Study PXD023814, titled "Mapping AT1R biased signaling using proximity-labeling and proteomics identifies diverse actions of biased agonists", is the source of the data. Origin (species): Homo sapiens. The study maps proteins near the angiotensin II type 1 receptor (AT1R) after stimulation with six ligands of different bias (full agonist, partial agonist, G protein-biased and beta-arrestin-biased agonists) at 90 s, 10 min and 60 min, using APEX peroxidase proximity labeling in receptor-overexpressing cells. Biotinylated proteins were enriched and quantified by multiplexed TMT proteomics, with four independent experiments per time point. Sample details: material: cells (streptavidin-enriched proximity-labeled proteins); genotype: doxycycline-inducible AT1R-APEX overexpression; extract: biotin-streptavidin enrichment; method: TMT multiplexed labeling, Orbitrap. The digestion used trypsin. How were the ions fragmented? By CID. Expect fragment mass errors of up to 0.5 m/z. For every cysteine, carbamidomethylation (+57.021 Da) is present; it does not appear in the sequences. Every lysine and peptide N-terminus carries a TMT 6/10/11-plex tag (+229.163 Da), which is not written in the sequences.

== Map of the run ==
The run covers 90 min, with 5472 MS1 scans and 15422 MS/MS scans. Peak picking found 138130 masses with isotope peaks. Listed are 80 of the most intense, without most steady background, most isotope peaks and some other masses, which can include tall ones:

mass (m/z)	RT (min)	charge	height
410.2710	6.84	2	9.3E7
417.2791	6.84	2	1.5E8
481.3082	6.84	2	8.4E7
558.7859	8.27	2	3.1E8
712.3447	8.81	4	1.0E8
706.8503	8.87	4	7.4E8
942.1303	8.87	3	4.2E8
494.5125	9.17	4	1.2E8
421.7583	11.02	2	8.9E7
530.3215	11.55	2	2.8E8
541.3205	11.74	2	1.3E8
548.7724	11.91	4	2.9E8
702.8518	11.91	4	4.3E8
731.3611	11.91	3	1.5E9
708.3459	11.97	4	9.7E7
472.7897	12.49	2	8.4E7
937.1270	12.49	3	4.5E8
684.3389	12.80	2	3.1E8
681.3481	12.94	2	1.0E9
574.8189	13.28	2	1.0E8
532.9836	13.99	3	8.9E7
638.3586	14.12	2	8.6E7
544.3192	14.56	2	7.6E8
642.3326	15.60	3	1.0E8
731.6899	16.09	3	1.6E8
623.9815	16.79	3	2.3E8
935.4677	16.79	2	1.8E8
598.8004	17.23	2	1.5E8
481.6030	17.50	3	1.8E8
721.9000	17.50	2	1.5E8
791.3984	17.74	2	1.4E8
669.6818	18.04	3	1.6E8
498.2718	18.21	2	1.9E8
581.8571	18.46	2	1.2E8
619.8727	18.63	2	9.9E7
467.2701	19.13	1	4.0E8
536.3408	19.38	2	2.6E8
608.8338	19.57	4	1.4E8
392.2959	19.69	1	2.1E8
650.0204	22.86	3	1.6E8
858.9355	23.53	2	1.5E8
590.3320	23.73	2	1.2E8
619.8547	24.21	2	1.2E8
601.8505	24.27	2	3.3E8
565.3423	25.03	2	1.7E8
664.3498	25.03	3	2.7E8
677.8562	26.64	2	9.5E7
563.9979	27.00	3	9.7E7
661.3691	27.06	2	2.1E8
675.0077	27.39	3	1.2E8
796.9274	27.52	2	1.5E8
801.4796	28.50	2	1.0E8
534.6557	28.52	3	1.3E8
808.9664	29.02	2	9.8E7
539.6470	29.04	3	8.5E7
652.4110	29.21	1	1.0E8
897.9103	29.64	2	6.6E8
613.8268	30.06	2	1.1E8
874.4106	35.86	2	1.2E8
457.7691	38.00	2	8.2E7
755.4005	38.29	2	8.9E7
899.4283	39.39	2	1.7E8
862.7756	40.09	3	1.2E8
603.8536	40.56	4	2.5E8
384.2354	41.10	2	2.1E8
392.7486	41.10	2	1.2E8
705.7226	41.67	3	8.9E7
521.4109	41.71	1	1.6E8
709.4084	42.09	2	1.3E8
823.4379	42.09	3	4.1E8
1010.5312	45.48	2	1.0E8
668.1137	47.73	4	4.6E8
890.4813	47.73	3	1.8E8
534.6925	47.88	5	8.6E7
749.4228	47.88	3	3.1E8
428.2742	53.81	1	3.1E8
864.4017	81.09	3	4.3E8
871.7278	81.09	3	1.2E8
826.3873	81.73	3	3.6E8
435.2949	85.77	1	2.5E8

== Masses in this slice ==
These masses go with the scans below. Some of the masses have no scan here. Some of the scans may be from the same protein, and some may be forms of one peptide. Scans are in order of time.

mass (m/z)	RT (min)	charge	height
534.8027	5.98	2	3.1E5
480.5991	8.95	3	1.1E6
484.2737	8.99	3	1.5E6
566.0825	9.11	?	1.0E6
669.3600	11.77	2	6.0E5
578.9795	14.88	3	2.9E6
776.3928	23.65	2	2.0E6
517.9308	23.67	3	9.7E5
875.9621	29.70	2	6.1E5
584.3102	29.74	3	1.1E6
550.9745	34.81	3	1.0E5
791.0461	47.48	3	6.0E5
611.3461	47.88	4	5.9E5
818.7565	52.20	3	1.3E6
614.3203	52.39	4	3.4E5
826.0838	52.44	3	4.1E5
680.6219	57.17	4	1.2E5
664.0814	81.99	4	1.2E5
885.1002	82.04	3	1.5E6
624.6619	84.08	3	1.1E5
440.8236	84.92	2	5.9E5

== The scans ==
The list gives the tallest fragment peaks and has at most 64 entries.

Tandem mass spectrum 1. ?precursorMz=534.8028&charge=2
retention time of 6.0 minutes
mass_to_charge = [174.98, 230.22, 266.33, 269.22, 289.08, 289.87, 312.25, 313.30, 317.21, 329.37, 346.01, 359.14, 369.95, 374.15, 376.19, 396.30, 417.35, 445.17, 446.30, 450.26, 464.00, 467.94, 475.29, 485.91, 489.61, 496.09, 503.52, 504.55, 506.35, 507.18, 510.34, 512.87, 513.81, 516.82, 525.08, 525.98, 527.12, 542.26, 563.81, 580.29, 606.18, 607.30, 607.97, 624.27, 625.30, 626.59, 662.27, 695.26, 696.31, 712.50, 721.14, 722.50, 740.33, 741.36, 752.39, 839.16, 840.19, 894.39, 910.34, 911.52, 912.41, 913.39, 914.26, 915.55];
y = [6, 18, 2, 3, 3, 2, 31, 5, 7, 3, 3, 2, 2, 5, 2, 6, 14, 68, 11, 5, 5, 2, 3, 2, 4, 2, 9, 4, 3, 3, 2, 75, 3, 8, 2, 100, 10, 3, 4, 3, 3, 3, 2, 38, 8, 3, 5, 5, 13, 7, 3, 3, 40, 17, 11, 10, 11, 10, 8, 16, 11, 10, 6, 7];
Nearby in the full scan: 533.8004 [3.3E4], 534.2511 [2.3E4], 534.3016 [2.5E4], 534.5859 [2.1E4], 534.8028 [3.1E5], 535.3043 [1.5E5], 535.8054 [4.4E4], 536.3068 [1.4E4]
Peaks accounted for:
y1	174.98
y6	624.27
y7	695.26
y8	752.39
b1	317.21
b2	374.15
b3	445.17
b4	542.26
b6	740.33
b8	894.39
y6-H2O	606.18
y6-NH3	607.30
a1	289.08
p-H2O^2	525.98
b3 M+1	446.30
y6 M+1	625.30
b6 M+1	741.36
Leading candidate: SGAPPTPGR (prob. 0.99)
From: Cell death-inducing p53-target protein 1 (CDIP1, Q9H305)

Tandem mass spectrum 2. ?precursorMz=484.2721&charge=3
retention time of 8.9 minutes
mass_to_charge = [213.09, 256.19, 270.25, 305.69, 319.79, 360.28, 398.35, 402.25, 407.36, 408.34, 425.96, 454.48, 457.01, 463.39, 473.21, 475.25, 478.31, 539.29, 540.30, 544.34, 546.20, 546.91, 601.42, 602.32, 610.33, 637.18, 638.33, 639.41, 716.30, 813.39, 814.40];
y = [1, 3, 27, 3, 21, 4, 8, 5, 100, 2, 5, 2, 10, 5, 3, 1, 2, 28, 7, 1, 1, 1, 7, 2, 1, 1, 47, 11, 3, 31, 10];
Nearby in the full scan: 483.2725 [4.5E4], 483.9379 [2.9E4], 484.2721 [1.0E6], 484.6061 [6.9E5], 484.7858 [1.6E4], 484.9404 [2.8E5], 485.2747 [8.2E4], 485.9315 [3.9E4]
Peaks accounted for:
y3	360.28
y4	473.21
y5	544.34
y6	601.42
y7	716.30
y8	813.39
y8^2	407.36
y9^2	457.01
b2	402.25
b3	539.29
b3^2	270.25
b4	638.33
b4^2	319.79
b6^2	425.96
b7^2	454.48
y8-H2O^2	398.35
p-H2O^3	478.31
b3 M+1	540.30
y6 M+1	602.32
b4 M+1	639.41
y8 M+1	814.40
Leading candidate: TAHVPDGALGQR (prob. 0.99)
From: 182 kDa tankyrase-1-binding protein (TNKS1BP1, Q9C0C2)

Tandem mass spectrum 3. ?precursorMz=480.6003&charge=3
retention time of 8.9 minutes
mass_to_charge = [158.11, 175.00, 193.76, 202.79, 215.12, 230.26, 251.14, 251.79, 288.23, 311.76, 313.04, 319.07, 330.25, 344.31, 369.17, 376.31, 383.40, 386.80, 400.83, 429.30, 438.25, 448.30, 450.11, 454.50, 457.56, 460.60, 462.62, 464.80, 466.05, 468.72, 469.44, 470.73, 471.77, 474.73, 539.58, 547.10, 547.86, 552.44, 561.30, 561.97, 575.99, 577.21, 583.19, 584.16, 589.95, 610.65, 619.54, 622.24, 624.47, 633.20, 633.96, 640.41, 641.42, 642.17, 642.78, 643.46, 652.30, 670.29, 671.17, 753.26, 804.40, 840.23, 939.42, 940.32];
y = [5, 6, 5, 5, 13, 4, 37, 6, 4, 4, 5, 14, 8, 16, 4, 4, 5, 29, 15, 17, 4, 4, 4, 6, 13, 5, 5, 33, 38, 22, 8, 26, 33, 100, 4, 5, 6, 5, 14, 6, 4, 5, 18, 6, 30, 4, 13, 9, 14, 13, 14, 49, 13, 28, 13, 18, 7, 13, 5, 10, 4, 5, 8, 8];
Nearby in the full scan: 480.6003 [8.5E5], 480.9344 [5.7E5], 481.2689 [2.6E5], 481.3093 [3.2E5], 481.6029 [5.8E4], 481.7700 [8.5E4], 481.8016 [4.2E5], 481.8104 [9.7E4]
Peaks accounted for:
y1	175.00
y3	319.07
y5	583.19
y6	640.41
y7	753.26
y8	840.23
y9	939.42
b1^2	193.76
b2^2	251.14
b4^2	344.31
b5^2	400.83
b6^2	429.30
b8^2	561.30
b9^2	589.95
b10^2	633.20
y1-NH3	158.11
y6-H2O	622.24
b4-NH3	670.29
b10-H2O^2	624.47
b7-H2O^2 or y9^2	470.73
p-H2O^3	474.73
y5 M+1	584.16
y6 M+1	641.42
b4-NH3 M+1	671.17
Leading candidate: RDVSLGTYGSR (prob. 0.99)
From: 182 kDa tankyrase-1-binding protein (TNKS1BP1, Q9C0C2)

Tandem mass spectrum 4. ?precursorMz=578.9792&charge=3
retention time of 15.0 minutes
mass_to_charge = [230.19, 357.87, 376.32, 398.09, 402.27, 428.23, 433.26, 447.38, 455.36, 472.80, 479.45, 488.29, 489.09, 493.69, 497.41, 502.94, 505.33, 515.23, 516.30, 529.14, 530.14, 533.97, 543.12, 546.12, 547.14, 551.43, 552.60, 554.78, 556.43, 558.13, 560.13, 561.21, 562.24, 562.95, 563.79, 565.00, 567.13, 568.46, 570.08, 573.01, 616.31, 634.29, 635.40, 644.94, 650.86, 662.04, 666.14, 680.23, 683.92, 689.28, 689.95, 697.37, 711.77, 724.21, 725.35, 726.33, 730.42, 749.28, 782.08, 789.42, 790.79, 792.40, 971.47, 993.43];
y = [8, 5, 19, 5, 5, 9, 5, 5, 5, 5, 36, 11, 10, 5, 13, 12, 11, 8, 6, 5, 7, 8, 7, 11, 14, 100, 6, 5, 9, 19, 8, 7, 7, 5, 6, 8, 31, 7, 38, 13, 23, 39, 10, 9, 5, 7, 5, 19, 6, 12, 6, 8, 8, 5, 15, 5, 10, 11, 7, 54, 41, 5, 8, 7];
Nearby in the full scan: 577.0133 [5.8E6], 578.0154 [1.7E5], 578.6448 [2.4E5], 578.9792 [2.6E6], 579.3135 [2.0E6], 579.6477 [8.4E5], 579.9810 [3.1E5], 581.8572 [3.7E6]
Peaks accounted for:
y1	376.32
y2	505.33
y3	634.29
y4	749.28
y6	993.43
y6^2	497.41
y7^2	547.14
b2	546.12
b6^2	493.69
b7^2	551.43
b9^2	680.23
b4-NH3	725.35
y2-NH3 or y6-H2O^2	488.29
p-H2O^3	573.01
y3 M+1	635.40
b4-NH3 M+1	726.33
Leading candidate: CRPVPFDEEK (prob. 0.99)
From: 1-phosphatidylinositol 4,5-bisphosphate phosphodiesterase gamma-1 (PLCG1, P19174)

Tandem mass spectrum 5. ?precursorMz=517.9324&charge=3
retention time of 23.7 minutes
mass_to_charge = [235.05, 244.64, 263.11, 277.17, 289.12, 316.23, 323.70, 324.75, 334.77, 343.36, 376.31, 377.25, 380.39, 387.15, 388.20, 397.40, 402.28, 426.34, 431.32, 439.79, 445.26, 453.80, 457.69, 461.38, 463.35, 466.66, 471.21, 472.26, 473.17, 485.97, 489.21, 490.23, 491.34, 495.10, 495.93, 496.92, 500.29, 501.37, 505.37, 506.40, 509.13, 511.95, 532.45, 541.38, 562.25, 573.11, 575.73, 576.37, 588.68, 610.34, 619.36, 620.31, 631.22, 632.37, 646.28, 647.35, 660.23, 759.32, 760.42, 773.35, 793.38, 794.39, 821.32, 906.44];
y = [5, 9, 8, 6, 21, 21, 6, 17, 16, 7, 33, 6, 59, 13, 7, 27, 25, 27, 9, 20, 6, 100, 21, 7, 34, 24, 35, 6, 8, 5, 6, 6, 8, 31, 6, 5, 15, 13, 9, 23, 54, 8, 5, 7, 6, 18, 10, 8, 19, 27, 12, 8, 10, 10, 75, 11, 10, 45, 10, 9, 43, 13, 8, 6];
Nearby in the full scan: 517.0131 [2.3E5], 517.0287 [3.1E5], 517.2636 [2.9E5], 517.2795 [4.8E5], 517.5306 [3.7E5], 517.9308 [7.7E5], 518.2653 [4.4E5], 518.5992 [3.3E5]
Peaks accounted for:
y2	289.12
y3	402.28
y5	646.28
y5^2	323.70
y6	793.38
y6^2	397.40
y7^2	461.38
y8^2	541.38
b1	343.36
b2	471.21
b3	631.22
b4	759.32
b4^2	380.39
b5	906.44
b5^2	453.80
b7^2	575.73
b6-H2O^2	509.13
b2 M+1	472.26
y5 M+1	647.35
b4 M+1	760.42
y6 M+1	794.39
Leading candidate: IQCQFEDLNR (prob. 0.99)
From: Guanine nucleotide-binding protein G(i) subunit alpha-3 (GNAI3, P08754)

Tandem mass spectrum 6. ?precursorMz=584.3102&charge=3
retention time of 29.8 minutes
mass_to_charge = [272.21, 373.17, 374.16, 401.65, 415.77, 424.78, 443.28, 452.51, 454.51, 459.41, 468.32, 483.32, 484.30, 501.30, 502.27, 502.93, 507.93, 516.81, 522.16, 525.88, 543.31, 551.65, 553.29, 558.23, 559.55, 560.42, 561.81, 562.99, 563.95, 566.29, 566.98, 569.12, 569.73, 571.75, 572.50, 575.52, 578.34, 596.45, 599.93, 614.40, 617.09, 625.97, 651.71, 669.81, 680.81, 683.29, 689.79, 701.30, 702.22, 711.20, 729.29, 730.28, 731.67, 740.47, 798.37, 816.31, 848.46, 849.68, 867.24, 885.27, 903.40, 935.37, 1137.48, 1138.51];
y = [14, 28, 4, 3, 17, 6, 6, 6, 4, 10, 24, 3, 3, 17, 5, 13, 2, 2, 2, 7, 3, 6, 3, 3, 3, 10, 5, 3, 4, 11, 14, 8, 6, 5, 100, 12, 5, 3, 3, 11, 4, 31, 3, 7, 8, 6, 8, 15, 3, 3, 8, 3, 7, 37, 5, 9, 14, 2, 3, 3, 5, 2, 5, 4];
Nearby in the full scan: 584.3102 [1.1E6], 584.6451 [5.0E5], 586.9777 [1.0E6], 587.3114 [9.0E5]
Peaks accounted for:
y2	272.21
y3	373.17
y4	501.30
y5	614.40
y6	729.29
y7	816.31
y8	903.40
y9^2	525.88
b3	543.31
b5	701.30
b6	848.46
b7	935.37
b7^2	468.32
b9	1137.48
b10^2	625.97
b12^2	740.47
y4-H2O	483.32
b7-H2O^2	459.41
b8-H2O^2	502.93
b9-H2O^2	560.42
y3 M+1	374.16
y4 M+1	502.27
b5 M+1	702.22
y6 M+1	730.28
b9 M+1	1138.51
Leading candidate: IEAGTFSSDLQTPR (prob. 0.99)
From: Palmitoyltransferase ZDHHC8 (ZDHHC8, Q9ULC8)

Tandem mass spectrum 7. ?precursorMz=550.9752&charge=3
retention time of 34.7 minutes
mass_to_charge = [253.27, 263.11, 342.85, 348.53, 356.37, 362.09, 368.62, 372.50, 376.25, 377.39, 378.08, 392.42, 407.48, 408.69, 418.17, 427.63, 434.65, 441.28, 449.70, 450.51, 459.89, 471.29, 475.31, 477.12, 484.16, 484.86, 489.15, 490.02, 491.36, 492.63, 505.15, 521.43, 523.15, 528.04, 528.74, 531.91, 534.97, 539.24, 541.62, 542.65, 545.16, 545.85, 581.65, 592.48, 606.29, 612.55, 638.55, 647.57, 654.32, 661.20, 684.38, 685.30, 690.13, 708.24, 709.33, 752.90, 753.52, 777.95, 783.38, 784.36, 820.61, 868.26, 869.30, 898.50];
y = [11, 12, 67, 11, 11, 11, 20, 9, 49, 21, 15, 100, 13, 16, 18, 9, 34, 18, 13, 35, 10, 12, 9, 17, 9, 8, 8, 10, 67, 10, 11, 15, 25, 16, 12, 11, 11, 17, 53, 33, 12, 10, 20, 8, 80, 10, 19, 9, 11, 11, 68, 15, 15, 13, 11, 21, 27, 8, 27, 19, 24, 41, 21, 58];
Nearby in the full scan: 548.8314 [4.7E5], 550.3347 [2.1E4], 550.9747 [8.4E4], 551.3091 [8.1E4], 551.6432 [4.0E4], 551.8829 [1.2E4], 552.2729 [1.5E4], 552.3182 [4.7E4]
Peaks accounted for:
y1	376.25
y2	491.36
y3	606.29
y4	753.52
y5	868.26
y5^2	434.65
y6^2	484.16
b3	471.29
b5	684.38
b5^2	342.85
b6	783.38
b6^2	392.42
b7	898.50
b7^2	449.70
b10^2	638.55
p-H2O^3	545.16
b5 M+1	685.30
y5 M+1	869.30
Leading candidate: AAVNVVDFDDK (prob. 0.99)
From: F-box/WD repeat-containing protein 11 (FBXW11, Q9UKB1) (or a close relative)

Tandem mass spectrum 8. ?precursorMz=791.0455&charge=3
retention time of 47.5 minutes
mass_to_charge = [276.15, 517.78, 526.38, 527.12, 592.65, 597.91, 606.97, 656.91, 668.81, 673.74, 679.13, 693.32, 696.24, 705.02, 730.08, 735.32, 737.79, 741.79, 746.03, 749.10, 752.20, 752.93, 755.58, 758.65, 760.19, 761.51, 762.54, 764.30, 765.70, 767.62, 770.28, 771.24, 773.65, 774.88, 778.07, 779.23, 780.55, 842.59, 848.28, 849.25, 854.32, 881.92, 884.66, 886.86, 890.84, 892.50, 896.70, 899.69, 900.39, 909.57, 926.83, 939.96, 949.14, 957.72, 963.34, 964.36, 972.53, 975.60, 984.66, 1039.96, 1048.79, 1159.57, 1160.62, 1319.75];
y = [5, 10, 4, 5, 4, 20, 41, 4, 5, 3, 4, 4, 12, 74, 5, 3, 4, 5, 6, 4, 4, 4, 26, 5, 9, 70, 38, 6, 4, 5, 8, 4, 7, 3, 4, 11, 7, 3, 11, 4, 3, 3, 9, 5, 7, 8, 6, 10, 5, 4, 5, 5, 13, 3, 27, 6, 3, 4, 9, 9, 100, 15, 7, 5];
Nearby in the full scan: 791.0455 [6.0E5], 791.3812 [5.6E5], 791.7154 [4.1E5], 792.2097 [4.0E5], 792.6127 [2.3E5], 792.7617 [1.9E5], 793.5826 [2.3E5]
Peaks accounted for:
y2	276.15
y7	848.28
y8	963.34
y10	1159.57
b4	696.24
b9^2	606.97
b11^2	705.02
b14^2	884.66
b15^2	949.14
b16^2	984.66
b17^2	1048.79
b8-H2O^2	517.78
b9-H2O^2	597.91
b17-NH3^2 or b17-H2O^2	1039.96
y7 M+1	849.25
y8 M+1	964.36
y10 M+1	1160.62
Leading candidate: HTEVPTGTCPVDPFEAQWA (prob. 0.99)
From: Protein numb homolog (NUMB, P49757)

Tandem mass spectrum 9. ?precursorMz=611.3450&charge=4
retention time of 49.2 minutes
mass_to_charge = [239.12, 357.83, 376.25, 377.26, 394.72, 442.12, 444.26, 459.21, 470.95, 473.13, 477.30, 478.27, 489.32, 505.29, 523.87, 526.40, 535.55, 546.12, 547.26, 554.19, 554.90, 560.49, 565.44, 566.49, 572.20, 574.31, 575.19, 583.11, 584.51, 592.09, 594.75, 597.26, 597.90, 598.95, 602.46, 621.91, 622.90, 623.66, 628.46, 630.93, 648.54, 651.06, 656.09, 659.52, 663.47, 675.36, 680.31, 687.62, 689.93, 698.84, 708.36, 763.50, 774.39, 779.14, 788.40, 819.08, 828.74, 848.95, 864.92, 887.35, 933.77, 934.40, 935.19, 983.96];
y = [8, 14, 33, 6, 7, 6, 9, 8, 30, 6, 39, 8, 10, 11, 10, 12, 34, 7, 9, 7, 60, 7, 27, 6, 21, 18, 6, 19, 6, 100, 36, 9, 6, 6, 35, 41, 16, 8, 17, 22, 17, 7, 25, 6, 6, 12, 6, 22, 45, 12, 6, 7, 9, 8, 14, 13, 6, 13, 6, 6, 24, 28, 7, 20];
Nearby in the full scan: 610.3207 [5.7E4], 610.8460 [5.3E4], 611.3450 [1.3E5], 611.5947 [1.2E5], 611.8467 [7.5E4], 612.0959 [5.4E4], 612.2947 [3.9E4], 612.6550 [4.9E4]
Peaks accounted for:
y1	376.25
y2	477.30
y2^2	239.12
y7^2	470.95
y8^2	535.55
y9^2	592.09
y10^2	648.54
y12^2	763.50
b5	675.36
b6	788.40
b9^2	574.31
b10^2	630.93
b11^2	687.62
b14^2	848.95
b16^2	934.40
b17^2	983.96
y13-H2O^2	819.08
b9-H2O^2	565.44
b10-H2O^2	621.91
a3	489.32
y2-H2O or b7^2	459.21
y11^2 or y18-H2O^3	698.84
y1 M+1	377.26
y2 M+1	478.27
Leading candidate: TGETGIEETILEGHLGVTK (prob. 0.99)
From: Ubiquitin carboxyl-terminal hydrolase 9X (USP9X, Q93008)

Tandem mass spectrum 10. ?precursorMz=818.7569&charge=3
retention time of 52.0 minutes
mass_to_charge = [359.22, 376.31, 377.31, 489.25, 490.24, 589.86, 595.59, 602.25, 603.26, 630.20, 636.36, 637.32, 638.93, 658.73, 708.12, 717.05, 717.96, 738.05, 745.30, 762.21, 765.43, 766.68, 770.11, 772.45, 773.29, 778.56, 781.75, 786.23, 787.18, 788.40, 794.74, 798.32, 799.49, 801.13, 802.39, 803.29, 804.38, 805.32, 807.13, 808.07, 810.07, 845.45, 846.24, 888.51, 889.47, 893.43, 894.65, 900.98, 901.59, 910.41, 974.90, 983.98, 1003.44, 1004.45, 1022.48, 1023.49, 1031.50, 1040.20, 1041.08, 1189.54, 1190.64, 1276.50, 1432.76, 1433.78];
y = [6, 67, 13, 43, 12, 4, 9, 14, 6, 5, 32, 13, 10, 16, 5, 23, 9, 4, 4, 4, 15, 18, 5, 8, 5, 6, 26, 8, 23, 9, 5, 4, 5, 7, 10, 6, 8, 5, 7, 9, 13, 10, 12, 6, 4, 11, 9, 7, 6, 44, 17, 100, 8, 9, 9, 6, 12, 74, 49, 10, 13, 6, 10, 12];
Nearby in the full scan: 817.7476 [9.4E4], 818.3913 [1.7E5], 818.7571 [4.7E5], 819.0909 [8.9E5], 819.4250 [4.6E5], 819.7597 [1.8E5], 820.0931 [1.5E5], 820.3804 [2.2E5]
Peaks accounted for:
y1	376.31
y2	489.25
y3	636.36
y4	765.43
y6	893.43
y7	1022.48
y9^2	589.86
b4	602.25
b7	888.51
b8	1003.44
b9	1189.54
b9^2	595.59
b10	1276.50
b10^2	638.93
b12	1432.76
b12^2	717.05
b13^2	781.75
b15^2	845.45
b16^2	910.41
b18^2	1040.20
y5-H2O	804.38
y7-H2O	1004.45
b13-H2O^2	772.45
b14-H2O^2	808.07
b16-H2O^2	900.98
y1 M+1	377.31
y2 M+1	490.24
b4 M+1	603.26
y3 M+1	637.32
y5-H2O M+1	805.32
y7 M+1	1023.49
Leading candidate: ESGVGQTDWSGVEAGEFLK (prob. 0.99)
From: 182 kDa tankyrase-1-binding protein (TNKS1BP1, Q9C0C2)

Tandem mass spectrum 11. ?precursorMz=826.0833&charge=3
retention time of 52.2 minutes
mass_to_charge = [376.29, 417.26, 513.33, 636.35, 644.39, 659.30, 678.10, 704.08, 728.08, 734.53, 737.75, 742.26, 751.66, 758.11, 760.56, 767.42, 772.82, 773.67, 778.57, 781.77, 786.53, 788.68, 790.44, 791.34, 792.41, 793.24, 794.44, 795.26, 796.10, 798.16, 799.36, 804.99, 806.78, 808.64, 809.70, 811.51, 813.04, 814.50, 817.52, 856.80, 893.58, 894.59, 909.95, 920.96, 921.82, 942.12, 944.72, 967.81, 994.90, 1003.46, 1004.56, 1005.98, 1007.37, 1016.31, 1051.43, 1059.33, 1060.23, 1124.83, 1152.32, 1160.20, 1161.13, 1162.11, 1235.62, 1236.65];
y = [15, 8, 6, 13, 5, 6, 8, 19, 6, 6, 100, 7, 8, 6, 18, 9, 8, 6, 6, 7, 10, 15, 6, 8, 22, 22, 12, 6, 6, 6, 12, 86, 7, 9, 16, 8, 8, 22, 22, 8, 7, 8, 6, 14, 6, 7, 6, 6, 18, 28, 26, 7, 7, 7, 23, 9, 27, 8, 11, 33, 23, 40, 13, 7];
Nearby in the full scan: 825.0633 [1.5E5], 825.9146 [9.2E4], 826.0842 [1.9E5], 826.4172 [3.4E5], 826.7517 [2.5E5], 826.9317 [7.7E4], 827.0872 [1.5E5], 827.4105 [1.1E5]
Compared with scan 10, the neutral mass is about 21.98 Da heavier. The peaks in common include scan 10's b8, y1, y3 and y6. Shifted by that mass, divided by the ion's charge: that scan's b13^2 to 792.41, b15^2 to 856.80, b16^2 to 920.96.
Peaks accounted for:
y1	376.29
y3	636.35
y6	893.58
y10^2	644.39
y11^2	737.75
y17^2	1016.31
y18^2	1059.33
b5	659.30
b8	1003.46
b13^2	792.41
b15^2	856.80
b16^2	920.96
b17^2	994.90
Leading candidate: ESGVGQTDWSGVEAGEFLK with a sodium ion in place of a proton (+21.982 Da) (unlocalised) (prob. 0.90)
From: 182 kDa tankyrase-1-binding protein (TNKS1BP1, Q9C0C2)

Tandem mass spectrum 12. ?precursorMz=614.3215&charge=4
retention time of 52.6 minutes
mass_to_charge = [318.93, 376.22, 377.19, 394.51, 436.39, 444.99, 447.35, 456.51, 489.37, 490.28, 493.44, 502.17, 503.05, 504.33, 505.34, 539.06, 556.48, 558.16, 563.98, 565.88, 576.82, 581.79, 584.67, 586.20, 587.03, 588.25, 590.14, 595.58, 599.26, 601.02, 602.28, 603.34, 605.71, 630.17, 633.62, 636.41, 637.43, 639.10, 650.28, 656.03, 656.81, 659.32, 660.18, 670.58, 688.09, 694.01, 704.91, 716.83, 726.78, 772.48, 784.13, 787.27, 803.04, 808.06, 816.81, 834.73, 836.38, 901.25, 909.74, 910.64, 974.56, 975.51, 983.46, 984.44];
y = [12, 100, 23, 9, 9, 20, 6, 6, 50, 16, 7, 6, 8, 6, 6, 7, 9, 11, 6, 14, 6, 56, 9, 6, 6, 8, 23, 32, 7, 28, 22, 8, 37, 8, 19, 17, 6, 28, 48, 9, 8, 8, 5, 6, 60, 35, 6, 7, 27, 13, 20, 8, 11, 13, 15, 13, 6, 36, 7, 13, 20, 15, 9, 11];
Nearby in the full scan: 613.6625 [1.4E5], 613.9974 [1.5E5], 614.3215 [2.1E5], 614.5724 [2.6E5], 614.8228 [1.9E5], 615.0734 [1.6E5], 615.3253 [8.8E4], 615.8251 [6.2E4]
Same neutral mass as scan 10, in a different charge state. Recurring here: that scan's b4, b9^2, b10^2, b12^2, y1, y2, y3 and y9^2.
Peaks accounted for:
y1	376.22
y2	489.37
y3	636.41
y3^2	318.93
y6^2	447.35
y9^2	590.14
y10^2	633.62
y11^2	726.78
y12^2	784.13
y13^2	834.73
b4	602.28
b5	659.32
b6	787.27
b9^2	595.58
b10^2	639.10
b12^2	716.83
b14^2	816.81
b17^2	983.46
b13-H2O^2	772.48
b14-H2O^2	808.06
b15-H2O^2	836.38
b17-H2O^2	974.56
y1 M+1	377.19
y2 M+1	490.28
b4 M+1	603.34
y3 M+1	637.43
Leading candidate: ESGVGQTDWSGVEAGEFLK (prob. 0.99)
From: 182 kDa tankyrase-1-binding protein (TNKS1BP1, Q9C0C2)

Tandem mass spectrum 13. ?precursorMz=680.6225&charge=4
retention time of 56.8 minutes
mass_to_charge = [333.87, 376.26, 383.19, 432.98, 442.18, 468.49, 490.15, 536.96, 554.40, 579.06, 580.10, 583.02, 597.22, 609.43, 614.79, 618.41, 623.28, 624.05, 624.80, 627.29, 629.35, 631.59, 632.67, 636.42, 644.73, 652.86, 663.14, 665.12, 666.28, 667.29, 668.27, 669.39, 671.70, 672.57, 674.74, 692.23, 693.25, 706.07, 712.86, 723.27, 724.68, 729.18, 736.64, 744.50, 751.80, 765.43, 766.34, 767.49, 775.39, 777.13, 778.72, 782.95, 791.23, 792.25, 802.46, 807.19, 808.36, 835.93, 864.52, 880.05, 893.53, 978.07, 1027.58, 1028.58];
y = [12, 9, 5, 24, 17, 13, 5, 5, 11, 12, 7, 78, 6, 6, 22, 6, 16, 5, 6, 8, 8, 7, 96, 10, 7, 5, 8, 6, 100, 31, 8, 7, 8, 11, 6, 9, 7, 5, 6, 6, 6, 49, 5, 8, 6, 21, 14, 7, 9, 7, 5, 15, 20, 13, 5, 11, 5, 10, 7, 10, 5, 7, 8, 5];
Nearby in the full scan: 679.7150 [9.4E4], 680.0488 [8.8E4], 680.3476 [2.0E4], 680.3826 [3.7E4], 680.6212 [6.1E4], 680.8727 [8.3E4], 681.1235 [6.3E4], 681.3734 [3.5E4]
Peaks accounted for:
y6	666.28
y6^2	333.87
y14^2	729.18
y16^2	807.19
y17^2	835.93
b2	442.18
b4	636.42
b6	864.52
b9^2	554.40
b10^2	583.02
b14^2	782.95
b19^2	1027.58
b4-H2O	618.41
y7 or b5	765.43
y6 M+1	667.29
Leading candidate: VLPPEVADGGVVDSGVYAVPPPAER (prob. 0.90)
From: Breast cancer anti-estrogen resistance protein 1 (BCAR1, P56945)

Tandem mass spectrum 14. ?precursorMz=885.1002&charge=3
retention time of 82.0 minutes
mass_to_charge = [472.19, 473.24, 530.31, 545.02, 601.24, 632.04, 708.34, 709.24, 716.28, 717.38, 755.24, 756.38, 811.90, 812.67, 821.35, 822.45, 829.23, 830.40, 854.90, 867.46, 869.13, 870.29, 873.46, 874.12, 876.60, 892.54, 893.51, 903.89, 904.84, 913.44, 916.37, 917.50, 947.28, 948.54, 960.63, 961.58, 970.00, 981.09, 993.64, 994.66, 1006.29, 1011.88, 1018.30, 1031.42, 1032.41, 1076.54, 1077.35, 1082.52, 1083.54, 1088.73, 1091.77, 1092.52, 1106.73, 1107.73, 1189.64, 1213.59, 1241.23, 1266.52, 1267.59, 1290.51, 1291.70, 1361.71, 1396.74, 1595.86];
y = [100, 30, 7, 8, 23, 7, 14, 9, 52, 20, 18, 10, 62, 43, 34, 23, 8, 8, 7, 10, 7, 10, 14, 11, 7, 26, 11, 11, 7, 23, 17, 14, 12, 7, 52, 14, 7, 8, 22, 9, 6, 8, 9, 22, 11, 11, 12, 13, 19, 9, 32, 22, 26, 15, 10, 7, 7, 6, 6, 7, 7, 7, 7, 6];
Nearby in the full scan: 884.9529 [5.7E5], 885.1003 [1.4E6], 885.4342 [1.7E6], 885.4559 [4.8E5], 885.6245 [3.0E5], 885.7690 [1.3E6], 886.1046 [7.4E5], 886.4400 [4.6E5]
Peaks accounted for:
y4	472.19
y5	601.24
y6	716.28
y7	829.23
y8	916.37
y9	1031.42
b4	708.34
b5	821.35
b6	892.54
b7	993.64
b8	1106.73
b9	1266.52
b11^2	755.24
b12^2	811.90
b14^2	913.44
b17^2	1091.77
b14-H2O^2	903.89
b15-H2O^2	960.63
b17-H2O^2	1082.52
y4 M+1	473.24
y6 M+1	717.38
b6 M+1	893.51
b7 M+1	994.66
y9 M+1	1032.41
b8 M+1	1107.73
Leading candidate: YESVIATLCENLDSLDEPEAR (prob. 0.99)
From: AP-1 complex subunit beta-1 (AP1B1, Q10567)

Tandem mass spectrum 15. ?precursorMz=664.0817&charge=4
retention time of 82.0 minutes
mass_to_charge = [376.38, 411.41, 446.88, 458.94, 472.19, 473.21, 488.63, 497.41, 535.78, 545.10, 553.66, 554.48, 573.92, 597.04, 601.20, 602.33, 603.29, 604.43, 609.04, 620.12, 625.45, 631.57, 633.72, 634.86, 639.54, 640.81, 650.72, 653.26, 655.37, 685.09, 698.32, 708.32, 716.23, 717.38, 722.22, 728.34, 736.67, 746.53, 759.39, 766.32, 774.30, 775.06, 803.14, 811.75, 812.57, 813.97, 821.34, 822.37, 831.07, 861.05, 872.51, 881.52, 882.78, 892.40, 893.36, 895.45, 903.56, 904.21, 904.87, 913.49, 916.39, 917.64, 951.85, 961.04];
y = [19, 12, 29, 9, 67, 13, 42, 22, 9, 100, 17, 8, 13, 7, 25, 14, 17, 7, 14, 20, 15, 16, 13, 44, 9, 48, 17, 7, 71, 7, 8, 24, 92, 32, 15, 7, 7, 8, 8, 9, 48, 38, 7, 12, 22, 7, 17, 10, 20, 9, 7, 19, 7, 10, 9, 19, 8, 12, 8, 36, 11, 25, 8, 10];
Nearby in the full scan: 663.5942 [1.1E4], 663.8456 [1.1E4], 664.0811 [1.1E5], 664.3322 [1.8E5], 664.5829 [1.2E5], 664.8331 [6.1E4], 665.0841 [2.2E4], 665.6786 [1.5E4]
Same neutral mass as scan 14, in a different charge state and at about the same time. The peaks in common include that scan's b4, b5, b6, b12^2, y4, y5, y6 and y8.
Peaks accounted for:
y4	472.19
y5	601.20
y6	716.23
y8	916.39
y13^2	774.30
y14^2	831.07
y15^2	881.52
b4	708.32
b5	821.34
b6	892.40
b12^2	811.75
y15-H2O^2	872.51
y4 M+1	473.21
y6 M+1	717.38
b5 M+1	822.37
Leading candidate: YESVIATLCENLDSLDEPEAR (prob. 0.90)
From: AP-1 complex subunit beta-1 (AP1B1, Q10567)

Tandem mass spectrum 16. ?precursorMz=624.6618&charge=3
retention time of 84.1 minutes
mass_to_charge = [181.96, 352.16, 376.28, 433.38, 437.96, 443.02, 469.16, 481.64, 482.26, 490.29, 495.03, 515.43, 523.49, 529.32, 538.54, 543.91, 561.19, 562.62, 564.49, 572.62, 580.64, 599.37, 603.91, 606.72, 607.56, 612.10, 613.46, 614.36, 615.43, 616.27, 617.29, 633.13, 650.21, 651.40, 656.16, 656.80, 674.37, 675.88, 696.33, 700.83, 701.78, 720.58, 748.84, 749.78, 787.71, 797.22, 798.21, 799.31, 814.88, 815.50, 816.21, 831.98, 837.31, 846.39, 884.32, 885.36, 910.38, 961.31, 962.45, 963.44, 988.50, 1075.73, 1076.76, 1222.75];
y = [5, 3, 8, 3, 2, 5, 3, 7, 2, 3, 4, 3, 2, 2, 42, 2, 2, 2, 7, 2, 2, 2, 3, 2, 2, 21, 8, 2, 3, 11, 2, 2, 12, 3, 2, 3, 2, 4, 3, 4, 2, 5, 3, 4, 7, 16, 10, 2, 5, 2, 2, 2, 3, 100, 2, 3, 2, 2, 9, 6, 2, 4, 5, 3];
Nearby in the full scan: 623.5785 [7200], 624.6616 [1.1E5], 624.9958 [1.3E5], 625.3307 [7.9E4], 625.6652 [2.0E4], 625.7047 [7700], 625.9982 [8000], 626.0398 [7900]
Peaks accounted for:
y1	181.96
y4	482.26
y6	650.21
y7	797.22
y8	910.38
b6	962.45
b7^2	538.54
b8	1222.75
b8^2	612.10
b13^2	846.39
y7 M+1	798.21
b6 M+1	963.44
Leading candidate: ELIDDFIFPASNVY (prob. 0.90)
From: Ubiquitin carboxyl-terminal hydrolase 9X (USP9X, Q93008)

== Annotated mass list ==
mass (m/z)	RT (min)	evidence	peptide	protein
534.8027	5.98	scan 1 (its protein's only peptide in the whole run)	SGAPPTPGR	CDIP1 (rests on one peptide)
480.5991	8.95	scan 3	RDVSLGTYGSR	TNKS1BP1
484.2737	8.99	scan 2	TAHVPDGALGQR	TNKS1BP1
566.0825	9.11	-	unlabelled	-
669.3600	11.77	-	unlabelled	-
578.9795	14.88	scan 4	CRPVPFDEEK	PLCG1
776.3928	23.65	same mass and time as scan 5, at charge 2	IQCQFEDLNR	GNAI3
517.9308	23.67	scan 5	IQCQFEDLNR	GNAI3
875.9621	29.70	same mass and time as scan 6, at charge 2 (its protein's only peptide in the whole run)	IEAGTFSSDLQTPR	ZDHHC8 (rests on one peptide)
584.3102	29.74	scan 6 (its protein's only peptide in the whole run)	IEAGTFSSDLQTPR	ZDHHC8 (rests on one peptide)
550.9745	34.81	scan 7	AAVNVVDFDDK	FBXW11 (or a close relative)
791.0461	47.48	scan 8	HTEVPTGTCPVDPFEAQWA	NUMB
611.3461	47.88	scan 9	TGETGIEETILEGHLGVTK	USP9X
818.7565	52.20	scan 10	ESGVGQTDWSGVEAGEFLK	TNKS1BP1
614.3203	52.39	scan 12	ESGVGQTDWSGVEAGEFLK	TNKS1BP1
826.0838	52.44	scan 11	ESGVGQTDWSGVEAGEFLK with a sodium ion in place of a proton (+21.982 Da); the site is not settled	TNKS1BP1
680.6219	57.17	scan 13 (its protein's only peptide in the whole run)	VLPPEVADGGVVDSGVYAVPPPAER	BCAR1 (rests on one peptide)
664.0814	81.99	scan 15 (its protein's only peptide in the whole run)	YESVIATLCENLDSLDEPEAR	AP1B1 (rests on one peptide)
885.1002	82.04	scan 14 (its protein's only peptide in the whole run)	YESVIATLCENLDSLDEPEAR	AP1B1 (rests on one peptide)
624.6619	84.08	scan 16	ELIDDFIFPASNVY	USP9X
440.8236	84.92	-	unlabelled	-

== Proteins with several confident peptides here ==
- Scans 2, 3, 10, 11 and 12: 3 peptides of 182 kDa tankyrase-1-binding protein (TNKS1BP1, Q9C0C2). These scans cover residues 933-943, 1032-1043 and 1252-1270 of its 1729 residues.
- Scans 9 and 16: 2 peptides of Ubiquitin carboxyl-terminal hydrolase 9X (USP9X, Q93008). These scans cover residues 1417-1435 and 1461-1474 of its 2554 residues.